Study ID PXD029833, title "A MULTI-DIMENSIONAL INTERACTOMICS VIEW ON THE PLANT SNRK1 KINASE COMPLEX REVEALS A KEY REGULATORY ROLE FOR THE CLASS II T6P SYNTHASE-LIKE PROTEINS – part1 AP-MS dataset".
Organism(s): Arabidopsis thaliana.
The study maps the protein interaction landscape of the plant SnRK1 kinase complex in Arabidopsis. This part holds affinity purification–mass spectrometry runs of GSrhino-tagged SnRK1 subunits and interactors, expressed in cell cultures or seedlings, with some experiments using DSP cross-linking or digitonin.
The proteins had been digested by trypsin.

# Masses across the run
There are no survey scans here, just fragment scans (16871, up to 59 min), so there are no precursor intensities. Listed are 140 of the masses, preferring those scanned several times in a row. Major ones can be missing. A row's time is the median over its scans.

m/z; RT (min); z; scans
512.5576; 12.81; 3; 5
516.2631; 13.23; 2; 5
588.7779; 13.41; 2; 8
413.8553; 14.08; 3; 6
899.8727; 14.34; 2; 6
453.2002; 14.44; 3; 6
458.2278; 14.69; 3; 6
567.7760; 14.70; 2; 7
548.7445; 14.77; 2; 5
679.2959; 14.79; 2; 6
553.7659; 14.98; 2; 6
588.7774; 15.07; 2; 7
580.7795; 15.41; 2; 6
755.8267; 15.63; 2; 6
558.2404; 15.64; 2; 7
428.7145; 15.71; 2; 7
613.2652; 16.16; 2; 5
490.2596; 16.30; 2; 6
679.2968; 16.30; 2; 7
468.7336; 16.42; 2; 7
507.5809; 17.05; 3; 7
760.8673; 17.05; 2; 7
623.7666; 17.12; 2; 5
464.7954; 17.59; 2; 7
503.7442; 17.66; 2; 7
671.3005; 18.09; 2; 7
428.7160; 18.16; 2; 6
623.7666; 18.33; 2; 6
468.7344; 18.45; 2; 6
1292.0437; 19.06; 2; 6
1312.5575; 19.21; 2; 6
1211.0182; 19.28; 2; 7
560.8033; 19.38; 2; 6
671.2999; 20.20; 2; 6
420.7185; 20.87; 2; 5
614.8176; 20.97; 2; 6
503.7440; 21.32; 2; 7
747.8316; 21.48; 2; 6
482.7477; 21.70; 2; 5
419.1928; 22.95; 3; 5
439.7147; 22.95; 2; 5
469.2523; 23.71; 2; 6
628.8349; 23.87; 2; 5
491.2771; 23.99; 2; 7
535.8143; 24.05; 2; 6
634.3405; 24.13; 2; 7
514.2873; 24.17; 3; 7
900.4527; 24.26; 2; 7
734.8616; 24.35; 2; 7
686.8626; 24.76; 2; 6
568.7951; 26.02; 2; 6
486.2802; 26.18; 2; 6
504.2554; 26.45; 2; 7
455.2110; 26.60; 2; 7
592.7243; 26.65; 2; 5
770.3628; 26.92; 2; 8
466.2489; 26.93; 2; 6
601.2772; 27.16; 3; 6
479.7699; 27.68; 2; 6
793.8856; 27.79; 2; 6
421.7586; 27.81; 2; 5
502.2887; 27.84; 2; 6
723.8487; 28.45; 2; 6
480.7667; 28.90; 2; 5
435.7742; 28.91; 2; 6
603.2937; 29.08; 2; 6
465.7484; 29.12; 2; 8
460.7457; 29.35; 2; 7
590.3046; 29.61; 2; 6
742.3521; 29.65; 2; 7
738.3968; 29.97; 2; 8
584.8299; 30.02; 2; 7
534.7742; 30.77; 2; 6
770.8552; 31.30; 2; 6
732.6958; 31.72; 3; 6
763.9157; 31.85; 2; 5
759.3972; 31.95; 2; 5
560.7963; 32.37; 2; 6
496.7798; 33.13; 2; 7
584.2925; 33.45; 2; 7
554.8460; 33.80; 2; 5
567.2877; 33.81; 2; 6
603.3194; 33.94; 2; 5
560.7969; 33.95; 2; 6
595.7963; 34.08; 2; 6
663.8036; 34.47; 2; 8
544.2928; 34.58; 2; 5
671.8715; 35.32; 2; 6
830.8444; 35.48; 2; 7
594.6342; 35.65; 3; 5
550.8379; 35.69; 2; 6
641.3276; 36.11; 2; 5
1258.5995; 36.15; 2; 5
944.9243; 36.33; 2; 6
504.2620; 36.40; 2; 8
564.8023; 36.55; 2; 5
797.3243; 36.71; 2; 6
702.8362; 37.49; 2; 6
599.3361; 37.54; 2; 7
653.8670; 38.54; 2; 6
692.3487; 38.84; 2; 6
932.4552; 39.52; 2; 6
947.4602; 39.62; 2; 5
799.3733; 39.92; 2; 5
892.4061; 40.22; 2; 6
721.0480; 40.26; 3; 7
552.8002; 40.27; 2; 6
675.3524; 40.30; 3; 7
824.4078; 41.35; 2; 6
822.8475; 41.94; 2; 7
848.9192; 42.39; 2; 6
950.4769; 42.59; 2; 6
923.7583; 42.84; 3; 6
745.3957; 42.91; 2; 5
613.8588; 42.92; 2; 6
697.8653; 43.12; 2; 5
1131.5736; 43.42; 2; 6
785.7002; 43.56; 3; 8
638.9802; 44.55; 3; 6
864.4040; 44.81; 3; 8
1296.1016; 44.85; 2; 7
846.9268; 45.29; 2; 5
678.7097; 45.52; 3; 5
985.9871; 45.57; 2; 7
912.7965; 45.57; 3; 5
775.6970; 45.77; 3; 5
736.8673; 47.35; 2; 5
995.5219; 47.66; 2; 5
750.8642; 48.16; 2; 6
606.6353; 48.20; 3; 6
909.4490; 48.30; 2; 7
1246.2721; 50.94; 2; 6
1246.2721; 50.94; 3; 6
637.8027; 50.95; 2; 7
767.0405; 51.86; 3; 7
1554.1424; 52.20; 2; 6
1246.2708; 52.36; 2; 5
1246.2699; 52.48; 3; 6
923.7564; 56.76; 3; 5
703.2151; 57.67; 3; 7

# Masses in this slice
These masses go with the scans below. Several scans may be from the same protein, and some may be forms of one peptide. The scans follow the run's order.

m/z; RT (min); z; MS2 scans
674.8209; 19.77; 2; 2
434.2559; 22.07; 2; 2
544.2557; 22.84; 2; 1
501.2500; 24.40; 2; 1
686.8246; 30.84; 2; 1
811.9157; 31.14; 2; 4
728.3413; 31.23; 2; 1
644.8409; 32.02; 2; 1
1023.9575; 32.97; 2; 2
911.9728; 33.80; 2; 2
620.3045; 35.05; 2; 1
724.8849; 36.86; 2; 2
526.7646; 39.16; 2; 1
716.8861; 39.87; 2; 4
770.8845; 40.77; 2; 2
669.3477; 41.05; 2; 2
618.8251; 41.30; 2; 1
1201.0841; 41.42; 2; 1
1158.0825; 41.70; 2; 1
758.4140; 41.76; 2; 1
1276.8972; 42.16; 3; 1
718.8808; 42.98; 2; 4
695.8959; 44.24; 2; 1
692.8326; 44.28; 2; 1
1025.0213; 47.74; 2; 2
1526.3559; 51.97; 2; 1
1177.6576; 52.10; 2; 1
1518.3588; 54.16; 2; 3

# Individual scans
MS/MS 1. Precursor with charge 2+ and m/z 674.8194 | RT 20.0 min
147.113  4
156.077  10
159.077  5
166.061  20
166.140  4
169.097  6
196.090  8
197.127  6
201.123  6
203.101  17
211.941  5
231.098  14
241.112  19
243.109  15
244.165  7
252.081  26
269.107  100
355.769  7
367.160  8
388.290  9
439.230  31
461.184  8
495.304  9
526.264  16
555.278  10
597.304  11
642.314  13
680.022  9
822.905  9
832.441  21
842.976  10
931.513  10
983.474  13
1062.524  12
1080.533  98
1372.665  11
Sequences that fit:
  MHPAESVASPVSH, confident
Protein: SNF1-related protein kinase catalytic subunit alpha KIN10 (KIN10, Q38997)
What each peak is: y1 at 156.077, AS internal at 159.077, PA internal at 169.097, PV internal at 197.127, a2 at 241.112, y2 at 243.109, b2 at 269.107, y4 at 439.230, y5 at 526.264, PAESVA internal at 555.278, y6 at 597.304, y10 at 983.474, y11-H2O at 1062.524, y11 at 1080.533

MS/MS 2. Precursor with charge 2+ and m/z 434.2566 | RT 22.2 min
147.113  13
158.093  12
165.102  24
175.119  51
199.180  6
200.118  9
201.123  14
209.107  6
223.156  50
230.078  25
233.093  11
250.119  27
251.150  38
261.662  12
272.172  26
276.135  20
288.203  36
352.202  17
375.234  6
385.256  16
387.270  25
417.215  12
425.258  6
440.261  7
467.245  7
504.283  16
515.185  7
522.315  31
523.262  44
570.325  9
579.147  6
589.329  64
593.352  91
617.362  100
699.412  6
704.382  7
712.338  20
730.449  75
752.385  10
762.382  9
Sequences that fit:
  HLIESLR, confident
Protein: SNF1-related protein kinase catalytic subunit alpha KIN10 (KIN10, Q38997)
What each peak is: y1-NH3 at 158.093, y1 at 175.119, SL internal at 201.123, a2 at 223.156, b2 at 251.150, y2 at 288.203, y3 at 375.234, y4 at 504.283, y5 at 617.362, y6 at 730.449

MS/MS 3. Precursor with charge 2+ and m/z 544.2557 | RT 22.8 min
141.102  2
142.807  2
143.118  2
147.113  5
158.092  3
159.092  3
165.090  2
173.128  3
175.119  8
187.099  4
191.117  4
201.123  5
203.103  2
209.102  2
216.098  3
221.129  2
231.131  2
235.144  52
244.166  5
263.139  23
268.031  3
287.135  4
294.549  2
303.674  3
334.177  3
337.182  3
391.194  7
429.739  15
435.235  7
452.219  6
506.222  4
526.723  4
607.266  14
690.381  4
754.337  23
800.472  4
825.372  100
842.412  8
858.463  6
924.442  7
Sequences that fit:
  YVAFTDSER, confident
Protein: Heat shock 70 kDa protein 1 (HSP70-1, P22953) (or a close relative)
What each peak is: y1-NH3 at 158.092, y1 at 175.119, a2 at 235.144, b2 at 263.139, y2-NH3 at 287.135, b3 at 334.177, y3 at 391.194, y4 at 506.222, y5 at 607.266, y6 at 754.337, y7 at 825.372, y8 at 924.442

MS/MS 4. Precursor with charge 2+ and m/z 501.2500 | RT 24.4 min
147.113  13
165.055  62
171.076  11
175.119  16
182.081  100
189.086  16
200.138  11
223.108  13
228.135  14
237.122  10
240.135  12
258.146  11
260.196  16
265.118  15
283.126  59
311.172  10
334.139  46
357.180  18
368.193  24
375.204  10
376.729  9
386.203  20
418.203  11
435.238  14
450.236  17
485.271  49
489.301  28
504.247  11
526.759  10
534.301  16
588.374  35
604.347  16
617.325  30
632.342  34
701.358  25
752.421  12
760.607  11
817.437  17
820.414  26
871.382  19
Sequences that fit:
  KEQVFSTY, confident
Protein: Heat shock 70 kDa protein 1 (HSP70-1, P22953) (or a close relative)
What each peak is: ST-H2O internal at 171.076, y1 at 182.081, ST internal at 189.086, QV-CO internal at 200.138, QV internal at 228.135, b2-H2O at 240.135, b2 at 258.146, y2-H2O at 265.118, y2 at 283.126, EQV internal at 357.180, b3-H2O at 368.193, QVF internal at 375.204, b3 at 386.203, b4 at 485.271, EQVF internal at 504.247, a5 at 604.347, b5 at 632.342, b6-H2O at 701.358, b7 at 820.414

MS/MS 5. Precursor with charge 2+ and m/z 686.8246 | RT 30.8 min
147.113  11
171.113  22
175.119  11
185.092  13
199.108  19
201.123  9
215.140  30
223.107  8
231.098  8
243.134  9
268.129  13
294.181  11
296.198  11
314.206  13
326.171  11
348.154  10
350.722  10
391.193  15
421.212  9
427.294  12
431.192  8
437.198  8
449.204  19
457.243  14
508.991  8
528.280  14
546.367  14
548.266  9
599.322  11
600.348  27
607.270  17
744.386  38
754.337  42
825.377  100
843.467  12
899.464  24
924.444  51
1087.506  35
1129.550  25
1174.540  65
Relative to scan 3, the neutral mass is about 285.14 Da heavier. Shared peaks include that scan's y1, y3, y5, y6, y7 and y8. Shifted by that mass: that scan's b2 to 548.266 (b5 here).
Sequences that fit:
  TPSYVAFTDSER, confident
Protein: Heat shock 70 kDa protein 1 (HSP70-1, P22953) (or a close relative)
What each peak is: a2 at 171.113, y1 at 175.119, PS internal at 185.092, b2 at 199.108, b3-H2O at 268.129, PSY internal at 348.154, y3 at 391.193, a4 at 421.212, b4-H2O at 431.192, b4 at 449.204, b5 at 548.266, y5 at 607.270, y6 at 754.337, y7 at 825.377, y8 at 924.444, y9 at 1087.506, y10 at 1174.540

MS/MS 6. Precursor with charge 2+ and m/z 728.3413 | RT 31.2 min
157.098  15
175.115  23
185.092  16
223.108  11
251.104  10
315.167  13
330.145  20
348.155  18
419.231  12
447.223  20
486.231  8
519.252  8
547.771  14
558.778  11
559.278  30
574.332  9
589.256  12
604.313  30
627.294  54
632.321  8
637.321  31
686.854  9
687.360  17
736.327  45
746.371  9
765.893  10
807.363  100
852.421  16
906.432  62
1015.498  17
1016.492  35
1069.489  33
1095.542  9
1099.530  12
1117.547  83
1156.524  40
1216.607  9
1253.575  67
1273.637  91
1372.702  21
Sequences that fit:
  TTPSYVAFTD(-18.01)SER, tentative
  TTPSYVAFTDS(-18.01)ER, doubtful
  TTPSYVAFTDSE(-18.01)R, doubtful
  TTPSYVAFT(-18.01)DSER, doubtful
Protein: Heat shock 70 kDa protein 1 (HSP70-1, P22953) (or a close relative)
What each peak is for the first candidate: b2-H2O at 185.092, SY-CO internal at 223.108, SY internal at 251.104, PSY-H2O internal at 330.145, PSY internal at 348.155, VAFT internal at 419.231, PSYV internal at 447.223, y5 at 589.256, y11 2+ at 627.294, y6 at 736.327, y7 at 807.363, y8 at 906.432, y9 at 1069.489, y10 at 1156.524, y11 at 1253.575

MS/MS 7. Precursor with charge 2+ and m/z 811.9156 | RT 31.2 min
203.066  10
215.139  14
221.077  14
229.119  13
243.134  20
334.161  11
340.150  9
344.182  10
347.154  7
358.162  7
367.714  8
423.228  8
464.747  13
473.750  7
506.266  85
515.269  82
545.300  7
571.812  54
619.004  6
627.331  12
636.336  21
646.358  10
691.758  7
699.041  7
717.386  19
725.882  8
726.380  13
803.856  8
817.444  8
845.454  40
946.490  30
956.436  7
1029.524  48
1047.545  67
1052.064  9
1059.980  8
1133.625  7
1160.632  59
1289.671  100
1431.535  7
Sequences that fit:
  RTLSSTAQTTIEIDS, confident
Protein: Heat shock 70 kDa protein 1 (HSP70-1, P22953) (or a close relative)
What each peak is: y2-H2O at 203.066, TL internal at 215.139, y2 at 221.077, ID internal at 229.119, IE internal at 243.134, y3 at 334.161, EID-H2O internal at 340.150, TIE internal at 344.182, SSTA internal at 347.154, EID internal at 358.162, b8 2+ at 423.228, b9-H2O 2+ at 464.747, b9 2+ at 473.750, b10-H2O 2+ at 515.269, b5 at 545.300, b11-H2O 2+ at 571.812, b12-H2O 2+ at 636.336, b6 at 646.358, b7 at 717.386, b8 at 845.454, b9 at 946.490, b10-H2O at 1029.524, b10 at 1047.545, b11 at 1160.632, b12 at 1289.671

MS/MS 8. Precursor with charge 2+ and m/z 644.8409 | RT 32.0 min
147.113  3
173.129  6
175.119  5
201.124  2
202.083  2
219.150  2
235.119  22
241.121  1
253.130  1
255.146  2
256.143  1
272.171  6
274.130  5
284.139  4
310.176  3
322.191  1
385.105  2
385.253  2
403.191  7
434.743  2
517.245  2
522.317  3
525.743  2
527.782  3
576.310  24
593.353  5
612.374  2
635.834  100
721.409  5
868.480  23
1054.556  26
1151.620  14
Sequences that fit:
  HPWFQAHLPR, confident
Protein: SNF1-related protein kinase catalytic subunit alpha KIN10 (KIN10, Q38997)
What each peak is: y1 at 175.119, b2 at 235.119, y2-NH3 at 255.146, PW-CO internal at 256.143, y2 at 272.171, PW internal at 284.139, y3 at 385.253, b3-H2O at 403.191, y7 2+ at 434.743, y4 at 522.317, y8 2+ at 527.782, y9 2+ at 576.310, y5 at 593.353, precursor-H2O 2+ at 635.834, y6 at 721.409, y7 at 868.480, y8 at 1054.556, y9 at 1151.620

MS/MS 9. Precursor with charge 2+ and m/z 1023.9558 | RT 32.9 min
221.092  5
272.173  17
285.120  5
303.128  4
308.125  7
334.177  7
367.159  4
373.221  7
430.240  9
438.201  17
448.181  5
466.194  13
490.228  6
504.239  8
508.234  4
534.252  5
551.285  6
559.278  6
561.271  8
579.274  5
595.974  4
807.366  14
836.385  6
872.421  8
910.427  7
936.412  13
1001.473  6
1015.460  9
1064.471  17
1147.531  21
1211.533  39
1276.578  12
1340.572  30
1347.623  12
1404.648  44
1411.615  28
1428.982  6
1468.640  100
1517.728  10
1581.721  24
Sequences that fit:
  ASSGYLGAEFQETM(+15.99)EGTPR, confident
Protein: SNF1-related protein kinase catalytic subunit alpha KIN10 (KIN10, Q38997)
What each peak is: GY internal at 221.092, y2 at 272.173, b4-H2O at 285.120, b4 at 303.128, SGY internal at 308.125, GYL internal at 334.177, y3 at 373.221, y4 at 430.240, a5 at 438.201, b5-H2O at 448.181, b5 at 466.194, a6 at 551.285, y5 at 559.278, b6-H2O at 561.271, b6 at 579.274, y7 at 807.366, b9 at 836.385, y8 at 936.412, precursor-NH3 2+ at 1015.460, y9 at 1064.471, y10-CH4SO at 1147.531, y10 at 1211.533, y11-CH4SO at 1276.578, y11 at 1340.572, y12-CH4SO at 1347.623, y13-CH4SO at 1404.648, y12 at 1411.615, y13 at 1468.640, y14-CH4SO at 1517.728, y14 at 1581.721

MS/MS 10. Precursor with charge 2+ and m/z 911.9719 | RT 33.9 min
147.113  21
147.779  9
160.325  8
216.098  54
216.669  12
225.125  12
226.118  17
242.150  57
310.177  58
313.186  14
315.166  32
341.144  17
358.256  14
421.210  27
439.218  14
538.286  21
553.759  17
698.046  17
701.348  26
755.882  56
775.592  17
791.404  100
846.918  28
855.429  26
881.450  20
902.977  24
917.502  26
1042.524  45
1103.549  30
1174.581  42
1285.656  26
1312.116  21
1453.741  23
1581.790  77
Sequences that fit:
  IQAGPADKPMIYVEYK, confident
Protein: Heat shock 70 kDa protein 1 (HSP70-1, P22953)
What each peak is: y1 at 147.113, b2-NH3 at 225.125, AGP internal at 226.118, b2 at 242.150, y2 at 310.177, b3 at 313.186, ADK internal at 315.166, GPAD internal at 341.144, y3-H2O at 421.210, y3 at 439.218, y4 at 538.286, y5 at 701.348, y13 2+ at 755.882, y14 2+ at 791.404, y15-NH3 2+ at 846.918, y15 2+ at 855.429, y8 at 1042.524, b12 at 1285.656, y12 at 1453.741, y14 at 1581.790

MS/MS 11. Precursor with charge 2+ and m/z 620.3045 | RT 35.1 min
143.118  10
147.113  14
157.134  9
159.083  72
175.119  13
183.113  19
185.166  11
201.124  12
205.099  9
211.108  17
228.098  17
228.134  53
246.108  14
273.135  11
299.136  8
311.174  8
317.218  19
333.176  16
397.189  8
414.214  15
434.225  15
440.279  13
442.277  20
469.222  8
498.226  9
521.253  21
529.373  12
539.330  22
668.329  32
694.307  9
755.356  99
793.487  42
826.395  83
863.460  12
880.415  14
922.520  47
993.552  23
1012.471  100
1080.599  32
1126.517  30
Sequences that fit:
  INWASFSTGEK, leaning
  LNWASFSTGEK, doubtful
Protein: Polyadenylate-binding protein RBP47B (RBP47B, Q0WW84) (or a close relative)
What each peak is for the first candidate: y1 at 147.113, b2-NH3 at 211.108, b2 at 228.134, y3 at 333.176, b3-NH3 at 397.189, b3 at 414.214, y4 at 434.225, y9-NH3 2+ at 498.226, y5 at 521.253, y6 at 668.329, y7 at 755.356, y8 at 826.395, y9 at 1012.471, y10 at 1126.517
Likely interfering peptide: SASAETYLVGLK/2 at m/z 619.83, with b3 at 246.108, y3 at 317.218, y5 at 529.373, y7 at 793.487, y8 at 922.520, y10 at 1080.599

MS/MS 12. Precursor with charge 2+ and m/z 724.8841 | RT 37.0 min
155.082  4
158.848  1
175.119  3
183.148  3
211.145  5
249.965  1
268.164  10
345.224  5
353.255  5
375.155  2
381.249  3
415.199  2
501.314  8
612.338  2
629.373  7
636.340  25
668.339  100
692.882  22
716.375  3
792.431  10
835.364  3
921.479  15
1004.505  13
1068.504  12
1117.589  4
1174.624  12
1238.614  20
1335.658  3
Sequences that fit:
  LPGLM(+15.99)EYQGVGLR, confident
Protein: SNF1-related protein kinase catalytic subunit alpha KIN10 (KIN10, Q38997)
What each peak is: PG internal at 155.082, y1 at 175.119, a2 at 183.148, b2 at 211.145, b3 at 268.164, y3 at 345.224, a4 at 353.255, b4 at 381.249, PGLM(+15.99) internal at 415.199, y5 at 501.314, y6 at 629.373, y12-CH4SO 2+ at 636.340, y12 2+ at 668.339, precursor-CH4SO 2+ at 692.882, precursor-NH3 2+ at 716.375, y7 at 792.431, y8 at 921.479, y9 at 1068.504, y11-CH4SO at 1174.624, y11 at 1238.614

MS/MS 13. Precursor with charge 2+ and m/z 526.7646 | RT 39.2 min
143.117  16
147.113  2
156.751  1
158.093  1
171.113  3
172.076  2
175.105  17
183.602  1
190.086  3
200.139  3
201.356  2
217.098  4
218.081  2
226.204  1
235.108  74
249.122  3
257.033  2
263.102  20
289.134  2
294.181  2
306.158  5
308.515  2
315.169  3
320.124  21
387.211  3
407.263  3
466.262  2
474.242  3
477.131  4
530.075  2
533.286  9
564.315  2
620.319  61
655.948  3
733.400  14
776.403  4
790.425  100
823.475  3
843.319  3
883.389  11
Sequences that fit:
  DFGLSNIMR, confident
Protein: SNF1-related protein kinase catalytic subunit alpha KIN10 (KIN10, Q38997)
What each peak is: GL-CO internal at 143.117, y1-NH3 at 158.093, GL internal at 171.113, a2 at 235.108, b2 at 263.102, y2-NH3 at 289.134, y2 at 306.158, LSN internal at 315.169, b3 at 320.124, y4 at 533.286, y5 at 620.319, y6 at 733.400, y7 at 790.425

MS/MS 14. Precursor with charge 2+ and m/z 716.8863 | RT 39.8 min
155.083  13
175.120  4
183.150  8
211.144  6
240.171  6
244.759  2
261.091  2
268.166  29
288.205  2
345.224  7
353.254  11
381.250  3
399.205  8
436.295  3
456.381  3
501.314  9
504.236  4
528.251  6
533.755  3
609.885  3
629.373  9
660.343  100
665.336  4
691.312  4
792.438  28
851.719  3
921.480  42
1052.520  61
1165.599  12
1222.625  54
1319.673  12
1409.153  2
Against scan 12, the neutral mass is about 16.00 Da lighter. Shared peaks include that scan's b3, b4, y1, y3, y5, y6, y7 and y8. Moved by the same mass, divided by the ion's charge: that scan's y9 to 1052.520, y11 to 1222.625, y12 2+ to 660.343.
Sequences that fit:
  LPGLMEYQGVGLR, confident
Protein: SNF1-related protein kinase catalytic subunit alpha KIN10 (KIN10, Q38997)
What each peak is: PG internal at 155.083, y1 at 175.120, a2 at 183.150, b2 at 211.144, a3 at 240.171, ME internal at 261.091, b3 at 268.166, y2 at 288.205, y3 at 345.224, a4 at 353.254, b4 at 381.250, PGLM internal at 399.205, y5 at 501.314, PGLME internal at 528.251, y6 at 629.373, y12 2+ at 660.343, PGLMEY internal at 691.312, y7 at 792.438, y8 at 921.480, y9 at 1052.520, y10 at 1165.599, y11 at 1222.625, y12 at 1319.673

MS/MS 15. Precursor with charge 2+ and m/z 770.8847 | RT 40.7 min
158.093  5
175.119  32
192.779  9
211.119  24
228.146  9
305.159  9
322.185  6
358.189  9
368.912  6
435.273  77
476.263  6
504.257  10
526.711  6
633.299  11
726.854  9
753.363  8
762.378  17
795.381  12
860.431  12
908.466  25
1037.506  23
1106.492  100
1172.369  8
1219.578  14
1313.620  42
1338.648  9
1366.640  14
Sequences that fit:
  ARFEELNMDLFR, confident
Protein: Heat shock 70 kDa protein 1 (HSP70-1, P22953) (or a close relative)
What each peak is: y1-NH3 at 158.093, y1 at 175.119, b2-NH3 at 211.119, b2 at 228.146, y2-NH3 at 305.159, y2 at 322.185, b3-NH3 at 358.189, y3 at 435.273, a4 at 476.263, b4 at 504.257, b5 at 633.299, y11-NH3 2+ at 726.854, precursor-NH3 2+ at 762.378, y6 at 795.381, b7 at 860.431, y7 at 908.466, y8 at 1037.506, b9 at 1106.492, b10 at 1219.578, y10 at 1313.620, a11 at 1338.648, b11 at 1366.640

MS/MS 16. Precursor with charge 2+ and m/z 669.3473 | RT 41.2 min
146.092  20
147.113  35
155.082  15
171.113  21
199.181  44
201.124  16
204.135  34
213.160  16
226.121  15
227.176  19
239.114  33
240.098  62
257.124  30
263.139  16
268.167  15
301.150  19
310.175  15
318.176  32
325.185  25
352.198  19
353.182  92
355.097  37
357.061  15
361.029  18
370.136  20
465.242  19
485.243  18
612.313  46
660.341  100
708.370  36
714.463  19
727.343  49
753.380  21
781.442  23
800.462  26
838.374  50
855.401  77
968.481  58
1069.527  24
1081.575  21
Sequences that fit:
  QQLLQDFFNGK, confident
Protein: Heat shock 70 kDa protein 1 (HSP70-1, P22953) (or a close relative)
What each peak is: y1 at 147.113, LL-CO internal at 199.181, y2 at 204.135, LL internal at 227.176, b2-H2O at 239.114, b2-NH3 at 240.098, b2 at 257.124, y3-NH3 at 301.150, y3 at 318.176, b3-H2O at 352.198, b3-NH3 at 353.182, y4 at 465.242, y5 at 612.313, precursor-H2O 2+ at 660.341, b6-H2O at 708.370, y6 at 727.343, y7-NH3 at 838.374, y7 at 855.401, y8 at 968.481, y9 at 1081.575

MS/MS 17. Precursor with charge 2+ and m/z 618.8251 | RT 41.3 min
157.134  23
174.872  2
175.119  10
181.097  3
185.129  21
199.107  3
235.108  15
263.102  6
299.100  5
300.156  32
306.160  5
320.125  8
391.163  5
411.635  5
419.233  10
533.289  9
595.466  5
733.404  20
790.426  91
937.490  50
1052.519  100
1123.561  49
Against scan 13, this peptide measures about 184.12 Da heavier. Shared peaks include scan 13's y2, y4, y6 and y7.
Sequences that fit:
  IADFGLSNIMR, confident
Protein: SNF1-related protein kinase catalytic subunit alpha KIN10 (KIN10, Q38997)
What each peak is: a2 at 157.134, y1 at 175.119, b2 at 185.129, DF-CO internal at 235.108, DF internal at 263.102, b3 at 300.156, y2 at 306.160, DFG internal at 320.125, ADFG internal at 391.163, y4 at 533.289, y6 at 733.404, y7 at 790.426, y8 at 937.490, y9 at 1052.519, y10 at 1123.561

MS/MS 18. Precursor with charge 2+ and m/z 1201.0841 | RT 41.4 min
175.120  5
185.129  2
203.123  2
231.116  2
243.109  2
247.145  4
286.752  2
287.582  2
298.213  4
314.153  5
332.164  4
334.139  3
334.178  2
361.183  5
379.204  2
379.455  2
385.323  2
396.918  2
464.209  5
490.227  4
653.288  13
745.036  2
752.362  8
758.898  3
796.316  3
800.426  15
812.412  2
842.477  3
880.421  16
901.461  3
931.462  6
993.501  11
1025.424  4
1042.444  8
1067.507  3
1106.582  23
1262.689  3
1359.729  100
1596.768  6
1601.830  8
Sequences that fit:
  VFSTYSDNQPGVLIQVYEGER, confident
Protein: Heat shock 70 kDa protein 1 (HSP70-1, P22953) (or a close relative)
What each peak is: y1 at 175.120, NQ internal at 243.109, b2 at 247.145, b3 at 334.178, y3 at 361.183, y4 at 490.227, y5 at 653.288, y6 at 752.362, y7 at 880.421, y8 at 993.501, b9-NH3 at 1025.424, b9 at 1042.444, y9 at 1106.582, y11 at 1262.689, y12 at 1359.729, y14 at 1601.830

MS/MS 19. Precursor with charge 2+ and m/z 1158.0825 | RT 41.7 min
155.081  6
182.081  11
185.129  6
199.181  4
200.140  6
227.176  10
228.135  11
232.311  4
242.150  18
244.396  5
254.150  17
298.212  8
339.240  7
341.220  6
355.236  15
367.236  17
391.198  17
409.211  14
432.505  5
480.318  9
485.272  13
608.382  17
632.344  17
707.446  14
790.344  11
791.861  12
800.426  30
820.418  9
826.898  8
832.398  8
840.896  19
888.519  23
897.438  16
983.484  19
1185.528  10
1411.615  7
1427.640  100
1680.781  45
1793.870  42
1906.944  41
Against scan 4, the neutral mass is about 1313.66 Da heavier. Shared peaks include that scan's b4, b5, b7 and y1.
Sequences that fit:
  KEQVFSTYSDNQPGVLIQVY, confident
Protein: Heat shock 70 kDa protein 1 (HSP70-1, P22953) (or a close relative)
What each peak is: PG internal at 155.081, y1 at 182.081, LI-CO internal at 199.181, QV-CO internal at 200.140, LI internal at 227.176, QV internal at 228.135, IQ internal at 242.150, PGV internal at 254.150, IQV internal at 341.220, LIQ internal at 355.236, PGVL internal at 367.236, y3-H2O at 391.198, y3 at 409.211, PGVLI internal at 480.318, b4 at 485.272, b5 at 632.344, b7 at 820.418, b15 2+ at 840.896, y8 at 888.519, b16 2+ at 897.438, b8 at 983.484, b12 at 1427.640, b15 at 1680.781, b16 at 1793.870, b17 at 1906.944

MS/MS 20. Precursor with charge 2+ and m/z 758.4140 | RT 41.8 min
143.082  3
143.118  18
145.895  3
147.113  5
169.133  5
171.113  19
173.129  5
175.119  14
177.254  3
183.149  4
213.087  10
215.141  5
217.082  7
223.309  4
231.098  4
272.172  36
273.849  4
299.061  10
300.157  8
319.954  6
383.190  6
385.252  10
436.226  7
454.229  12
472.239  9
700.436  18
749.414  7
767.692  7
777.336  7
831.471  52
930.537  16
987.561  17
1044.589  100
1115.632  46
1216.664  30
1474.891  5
Sequences that fit:
  GLETAGGVMTTLIPR, confident
Protein: Heat shock 70 kDa protein 1 (HSP70-1, P22953)
What each peak is: a2 at 143.118, b2 at 171.113, y1 at 175.119, ET-H2O internal at 213.087, TL internal at 215.141, ET internal at 231.098, y2 at 272.172, b3 at 300.157, b4-H2O at 383.190, y3 at 385.252, b5-H2O at 454.229, b5 at 472.239, y6 at 700.436, precursor-H2O 2+ at 749.414, y7 at 831.471, y8 at 930.537, y9 at 987.561, y10 at 1044.589, y11 at 1115.632, y12 at 1216.664

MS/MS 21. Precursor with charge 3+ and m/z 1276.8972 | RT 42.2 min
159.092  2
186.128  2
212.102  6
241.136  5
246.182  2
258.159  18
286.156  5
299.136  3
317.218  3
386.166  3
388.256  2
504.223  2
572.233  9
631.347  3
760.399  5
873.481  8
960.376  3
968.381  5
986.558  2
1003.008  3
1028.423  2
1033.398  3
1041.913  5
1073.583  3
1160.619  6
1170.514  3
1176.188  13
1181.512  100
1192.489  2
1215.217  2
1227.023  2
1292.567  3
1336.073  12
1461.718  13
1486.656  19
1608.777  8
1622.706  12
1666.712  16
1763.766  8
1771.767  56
Sequences that fit:
  WVPNSSADGMLSNSMHDNNYFGDESSIIENEAAVK, fairly confident
Protein: SNF1-related protein kinase catalytic subunit alpha KIN10 (KIN10, Q38997)
What each peak is: imm(W) at 159.092, y2 at 246.182, a2 at 258.159, b2 at 286.156, PNS internal at 299.136, y3 at 317.218, PNSS internal at 386.166, y4 at 388.256, PNSSAD internal at 572.233, y6 at 631.347, y8 at 873.481, y9 at 986.558, b10-NH3 at 1028.423, y10 at 1073.583, y11 at 1160.619, y22-NH3 2+ at 1227.023, y23 2+ at 1292.567, y24 2+ at 1336.073, y14 at 1461.718, y27 2+ at 1486.656, y15 at 1608.777, y31 2+ at 1666.712, y33-NH3 2+ at 1763.766

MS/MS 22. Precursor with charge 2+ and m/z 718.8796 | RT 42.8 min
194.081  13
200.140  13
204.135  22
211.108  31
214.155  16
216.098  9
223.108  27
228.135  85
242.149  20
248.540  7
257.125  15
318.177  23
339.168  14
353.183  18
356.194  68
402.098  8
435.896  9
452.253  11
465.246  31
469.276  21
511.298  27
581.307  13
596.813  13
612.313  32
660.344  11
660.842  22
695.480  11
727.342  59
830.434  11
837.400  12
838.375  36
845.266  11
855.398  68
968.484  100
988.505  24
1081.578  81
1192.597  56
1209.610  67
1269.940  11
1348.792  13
Against scan 16, this peptide measures about 99.06 Da heavier. Shared peaks include that scan's y2, y3, y4, y5, y6, y7, y8 and y9. Shifted by that mass: that scan's b2 to 356.194 (b3 here).
Sequences that fit:
  VQQLLQDFFNGK, confident
Protein: Heat shock 70 kDa protein 1 (HSP70-1, P22953) (or a close relative)
What each peak is: a2 at 200.140, y2 at 204.135, b2-NH3 at 211.108, QL-CO internal at 214.155, b2 at 228.135, QL internal at 242.149, QQ internal at 257.125, y3 at 318.177, b3-NH3 at 339.168, b3 at 356.194, b4-NH3 at 452.253, y4 at 465.246, b4 at 469.276, y5 at 612.313, y11-H2O 2+ at 660.344, y11-NH3 2+ at 660.842, y6 at 727.342, y7-H2O at 837.400, y7-NH3 at 838.375, y7 at 855.398, y8 at 968.484, y9 at 1081.578, y10-NH3 at 1192.597, y10 at 1209.610

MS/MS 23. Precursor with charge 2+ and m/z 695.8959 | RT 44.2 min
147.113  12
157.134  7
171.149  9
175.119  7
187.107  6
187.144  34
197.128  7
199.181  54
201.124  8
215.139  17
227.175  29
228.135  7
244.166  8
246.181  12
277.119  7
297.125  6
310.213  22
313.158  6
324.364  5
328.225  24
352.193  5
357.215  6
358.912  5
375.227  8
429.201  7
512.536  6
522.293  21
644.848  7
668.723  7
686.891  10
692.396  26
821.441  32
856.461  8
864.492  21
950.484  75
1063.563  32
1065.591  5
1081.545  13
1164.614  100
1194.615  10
Sequences that fit:
  LLTIEEGIFEVK, confident
Protein: Heat shock 70 kDa protein 1 (HSP70-1, P22953) (or a close relative)
What each peak is: y1 at 147.113, LT-CO internal at 187.144, LT-H2O internal at 197.128, a2 at 199.181, LT internal at 215.139, b2 at 227.175, y2 at 246.181, FE internal at 277.119, b3-H2O at 310.213, b3 at 328.225, y3-H2O at 357.215, y3 at 375.227, IEEG internal at 429.201, y4 at 522.293, precursor-H2O 2+ at 686.891, y6 at 692.396, y7 at 821.441, y8 at 950.484, y9 at 1063.563, y10 at 1164.614

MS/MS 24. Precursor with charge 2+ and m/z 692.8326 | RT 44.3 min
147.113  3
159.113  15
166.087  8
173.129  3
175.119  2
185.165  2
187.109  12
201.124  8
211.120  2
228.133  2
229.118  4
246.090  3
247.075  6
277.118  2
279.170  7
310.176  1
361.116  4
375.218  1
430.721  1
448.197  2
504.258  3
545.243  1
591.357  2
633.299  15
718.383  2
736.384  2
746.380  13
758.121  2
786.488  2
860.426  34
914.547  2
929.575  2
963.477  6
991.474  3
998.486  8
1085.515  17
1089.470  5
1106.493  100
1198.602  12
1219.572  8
Relative to scan 15, this peptide measures about 156.10 Da lighter. The peaks in common include that scan's b4, b5, b7, b9 and b10. Moved by the same mass: scan 15's y2 to 166.087 (y1 here), y3 to 279.170 (y2 here).
Sequences that fit:
  ARFEELNMDLF, confident
Protein: Heat shock 70 kDa protein 1 (HSP70-1, P22953) (or a close relative)
What each peak is: y1 at 166.087, DL-CO internal at 201.124, b2-NH3 at 211.120, LN internal at 228.133, DL internal at 229.118, NM internal at 246.090, MD internal at 247.075, FE internal at 277.118, y2 at 279.170, NMD internal at 361.116, b3 at 375.218, b7 2+ at 430.721, b4 at 504.258, b9-NH3 2+ at 545.243, b5 at 633.299, b6 at 746.380, b7 at 860.426, a8 at 963.477, b8 at 991.474, b9-NH3 at 1089.470, b9 at 1106.493, b10 at 1219.572

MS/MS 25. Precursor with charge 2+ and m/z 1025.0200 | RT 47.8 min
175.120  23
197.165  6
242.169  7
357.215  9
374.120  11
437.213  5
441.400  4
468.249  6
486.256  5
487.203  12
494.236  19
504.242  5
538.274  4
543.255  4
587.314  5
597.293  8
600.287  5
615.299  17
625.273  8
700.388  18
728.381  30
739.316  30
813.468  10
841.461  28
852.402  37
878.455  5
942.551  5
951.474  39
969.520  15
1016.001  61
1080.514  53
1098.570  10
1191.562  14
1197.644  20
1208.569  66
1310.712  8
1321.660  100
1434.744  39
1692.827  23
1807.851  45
Sequences that fit:
  KIDEEILQEVINMGFDR, confident
Protein: SNF1-related protein kinase catalytic subunit alpha KIN10 (KIN10, Q38997)
What each peak is: y1 at 175.120, b3 at 357.215, DEE internal at 374.120, y3 at 437.213, b4-H2O at 468.249, b4 at 486.256, IDEE internal at 487.203, y4 at 494.236, b5-H2O at 597.293, b5 at 615.299, y5 at 625.273, a6 at 700.388, b6 at 728.381, y6 at 739.316, a7 at 813.468, b7 at 841.461, y7 at 852.402, y8 at 951.474, b8 at 969.520, precursor-H2O 2+ at 1016.001, y9 at 1080.514, b9 at 1098.570, y10-NH3 at 1191.562, b10 at 1197.644, y10 at 1208.569, b11 at 1310.712, y11 at 1321.660, y12 at 1434.744, y14 at 1692.827, y15 at 1807.851

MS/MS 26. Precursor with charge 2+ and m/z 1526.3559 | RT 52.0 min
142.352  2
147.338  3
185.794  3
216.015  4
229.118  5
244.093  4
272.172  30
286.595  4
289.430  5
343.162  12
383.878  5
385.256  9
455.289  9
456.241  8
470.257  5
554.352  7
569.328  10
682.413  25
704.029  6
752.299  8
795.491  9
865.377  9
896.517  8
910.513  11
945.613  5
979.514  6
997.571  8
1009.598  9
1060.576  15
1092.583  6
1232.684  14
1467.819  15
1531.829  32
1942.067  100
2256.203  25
Sequences that fit:
  VQDLLLLDVTPLSLGLETAGGVM(+15.99)TTLIPR, fairly confident
Protein: Heat shock 70 kDa protein 1 (HSP70-1, P22953)
What each peak is: DL internal at 229.118, QD internal at 244.093, y2 at 272.172, b3 at 343.162, y3 at 385.256, DLLL internal at 455.289, b4 at 456.241, b5 at 569.328, b6 at 682.413, b7 at 795.491, b8 at 910.513, b9 at 1009.598, y10 at 1060.576, y12 at 1232.684, y28-H2O 2+ at 1467.819, y15 at 1531.829, y19 at 1942.067

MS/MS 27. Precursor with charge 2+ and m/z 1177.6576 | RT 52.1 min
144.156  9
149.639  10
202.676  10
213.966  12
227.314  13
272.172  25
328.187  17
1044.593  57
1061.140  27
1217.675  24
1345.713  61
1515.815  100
Sequences that fit:
  LDVTPLSLGLETAGGVMTTLIPR, tentative
Protein: Heat shock 70 kDa protein 1 (HSP70-1, P22953), if the peptide is right
What each peak is: y2 at 272.172, b3 at 328.187, y10 at 1044.593, y13 at 1345.713, y15 at 1515.815

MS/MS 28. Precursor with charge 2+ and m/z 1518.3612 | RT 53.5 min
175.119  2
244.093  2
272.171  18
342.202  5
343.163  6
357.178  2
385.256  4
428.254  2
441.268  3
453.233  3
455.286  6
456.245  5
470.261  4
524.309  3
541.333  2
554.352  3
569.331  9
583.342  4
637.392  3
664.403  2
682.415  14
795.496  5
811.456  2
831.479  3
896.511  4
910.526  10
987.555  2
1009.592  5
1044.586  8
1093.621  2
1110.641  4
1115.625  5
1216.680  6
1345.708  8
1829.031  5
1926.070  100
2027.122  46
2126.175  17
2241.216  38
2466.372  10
Compared with scan 26, this peptide measures about 15.99 Da lighter. The peaks in common include that scan's b4, b5, b6, b7, b8, b9, y2 and y3. Moved by the same mass: scan 26's y10 to 1044.586, y12 to 1216.680, y19 to 1926.070.
Sequences that fit:
  VQDLLLLDVTPLSLGLETAGGVMTTLIPR, confident
Protein: Heat shock 70 kDa protein 1 (HSP70-1, P22953)
What each peak is: y1 at 175.119, QD internal at 244.093, y2 at 272.171, DLL internal at 342.202, b3 at 343.163, QDL internal at 357.178, y3 at 385.256, a4 at 428.254, LLDV internal at 441.268, DLLL internal at 455.286, b4 at 456.245, QDLL internal at 470.261, a5 at 541.333, b5 at 569.331, b6-H2O at 664.403, b6 at 682.415, b7 at 795.496, y7 at 831.479, b8 at 910.526, y9 at 987.555, b9 at 1009.592, y10 at 1044.586, b10-NH3 at 1093.621, b10 at 1110.641, y11 at 1115.625, y12 at 1216.680, y13 at 1345.708, y18 at 1829.031, y19 at 1926.070, y20 at 2027.122, y21 at 2126.175, y22 at 2241.216

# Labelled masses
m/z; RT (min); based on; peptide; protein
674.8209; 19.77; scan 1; MHPAESVASPVSH; KIN10
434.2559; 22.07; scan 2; HLIESLR; KIN10
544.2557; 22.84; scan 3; YVAFTDSER; HSP70-1 (or a close relative)
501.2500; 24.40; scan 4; KEQVFSTY; HSP70-1 (or a close relative)
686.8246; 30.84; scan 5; TPSYVAFTDSER; HSP70-1 (or a close relative)
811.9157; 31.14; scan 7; RTLSSTAQTTIEIDS; HSP70-1 (or a close relative)
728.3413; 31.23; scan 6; TTPSYVAFTD(-18.01)SER (site uncertain); HSP70-1 (or a close relative)
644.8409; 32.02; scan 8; HPWFQAHLPR; KIN10
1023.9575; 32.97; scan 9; ASSGYLGAEFQETM(+15.99)EGTPR; KIN10
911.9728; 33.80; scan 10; IQAGPADKPMIYVEYK; HSP70-1
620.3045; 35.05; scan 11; INWASFSTGEK (I or L uncertain); RBP47B (or a close relative)
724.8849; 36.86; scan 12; LPGLM(+15.99)EYQGVGLR; KIN10
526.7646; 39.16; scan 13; DFGLSNIMR; KIN10
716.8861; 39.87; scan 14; LPGLMEYQGVGLR; KIN10
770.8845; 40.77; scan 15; ARFEELNMDLFR; HSP70-1 (or a close relative)
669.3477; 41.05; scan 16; QQLLQDFFNGK; HSP70-1 (or a close relative)
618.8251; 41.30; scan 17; IADFGLSNIMR; KIN10
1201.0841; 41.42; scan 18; VFSTYSDNQPGVLIQVYEGER; HSP70-1 (or a close relative)
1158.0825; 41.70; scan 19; KEQVFSTYSDNQPGVLIQVY; HSP70-1 (or a close relative)
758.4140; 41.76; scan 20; GLETAGGVMTTLIPR; HSP70-1
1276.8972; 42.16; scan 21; WVPNSSADGMLSNSMHDNNYFGDESSIIENEAAVK; KIN10
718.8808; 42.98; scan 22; VQQLLQDFFNGK; HSP70-1 (or a close relative)
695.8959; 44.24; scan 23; LLTIEEGIFEVK; HSP70-1 (or a close relative)
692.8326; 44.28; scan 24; ARFEELNMDLF; HSP70-1 (or a close relative)
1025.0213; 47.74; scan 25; KIDEEILQEVINMGFDR; KIN10
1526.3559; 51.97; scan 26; VQDLLLLDVTPLSLGLETAGGVM(+15.99)TTLIPR; HSP70-1
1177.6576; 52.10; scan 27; LDVTPLSLGLETAGGVMTTLIPR (uncertain); HSP70-1, if the peptide is right
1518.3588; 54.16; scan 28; VQDLLLLDVTPLSLGLETAGGVMTTLIPR; HSP70-1

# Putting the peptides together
- Scans 1, 2, 8, 9, 12, 13, 14, 17, 21 and 25: 9 peptides of SNF1-related protein kinase catalytic subunit alpha KIN10 (KIN10, Q38997). These scans cover residues 158-168, 268-277, 292-308, 310-316, 337-368, 370-382 and 431-465 of its 512 residues.
- Scans 3, 4, 5, 6, 7, 10, 15, 16, 18, 19, 20, 22, 23, 24, 26 and 28: 15 peptides of Heat shock 70 kDa protein 1 (HSP70-1, P22953). These scans cover residues 40-52, 97-112, 215-226, 278-292, 306-317, 352-363, 394-422 and 430-453 of its 651 residues. 12 of the peptides could also come from a close relative. Scan 27 may belong here too.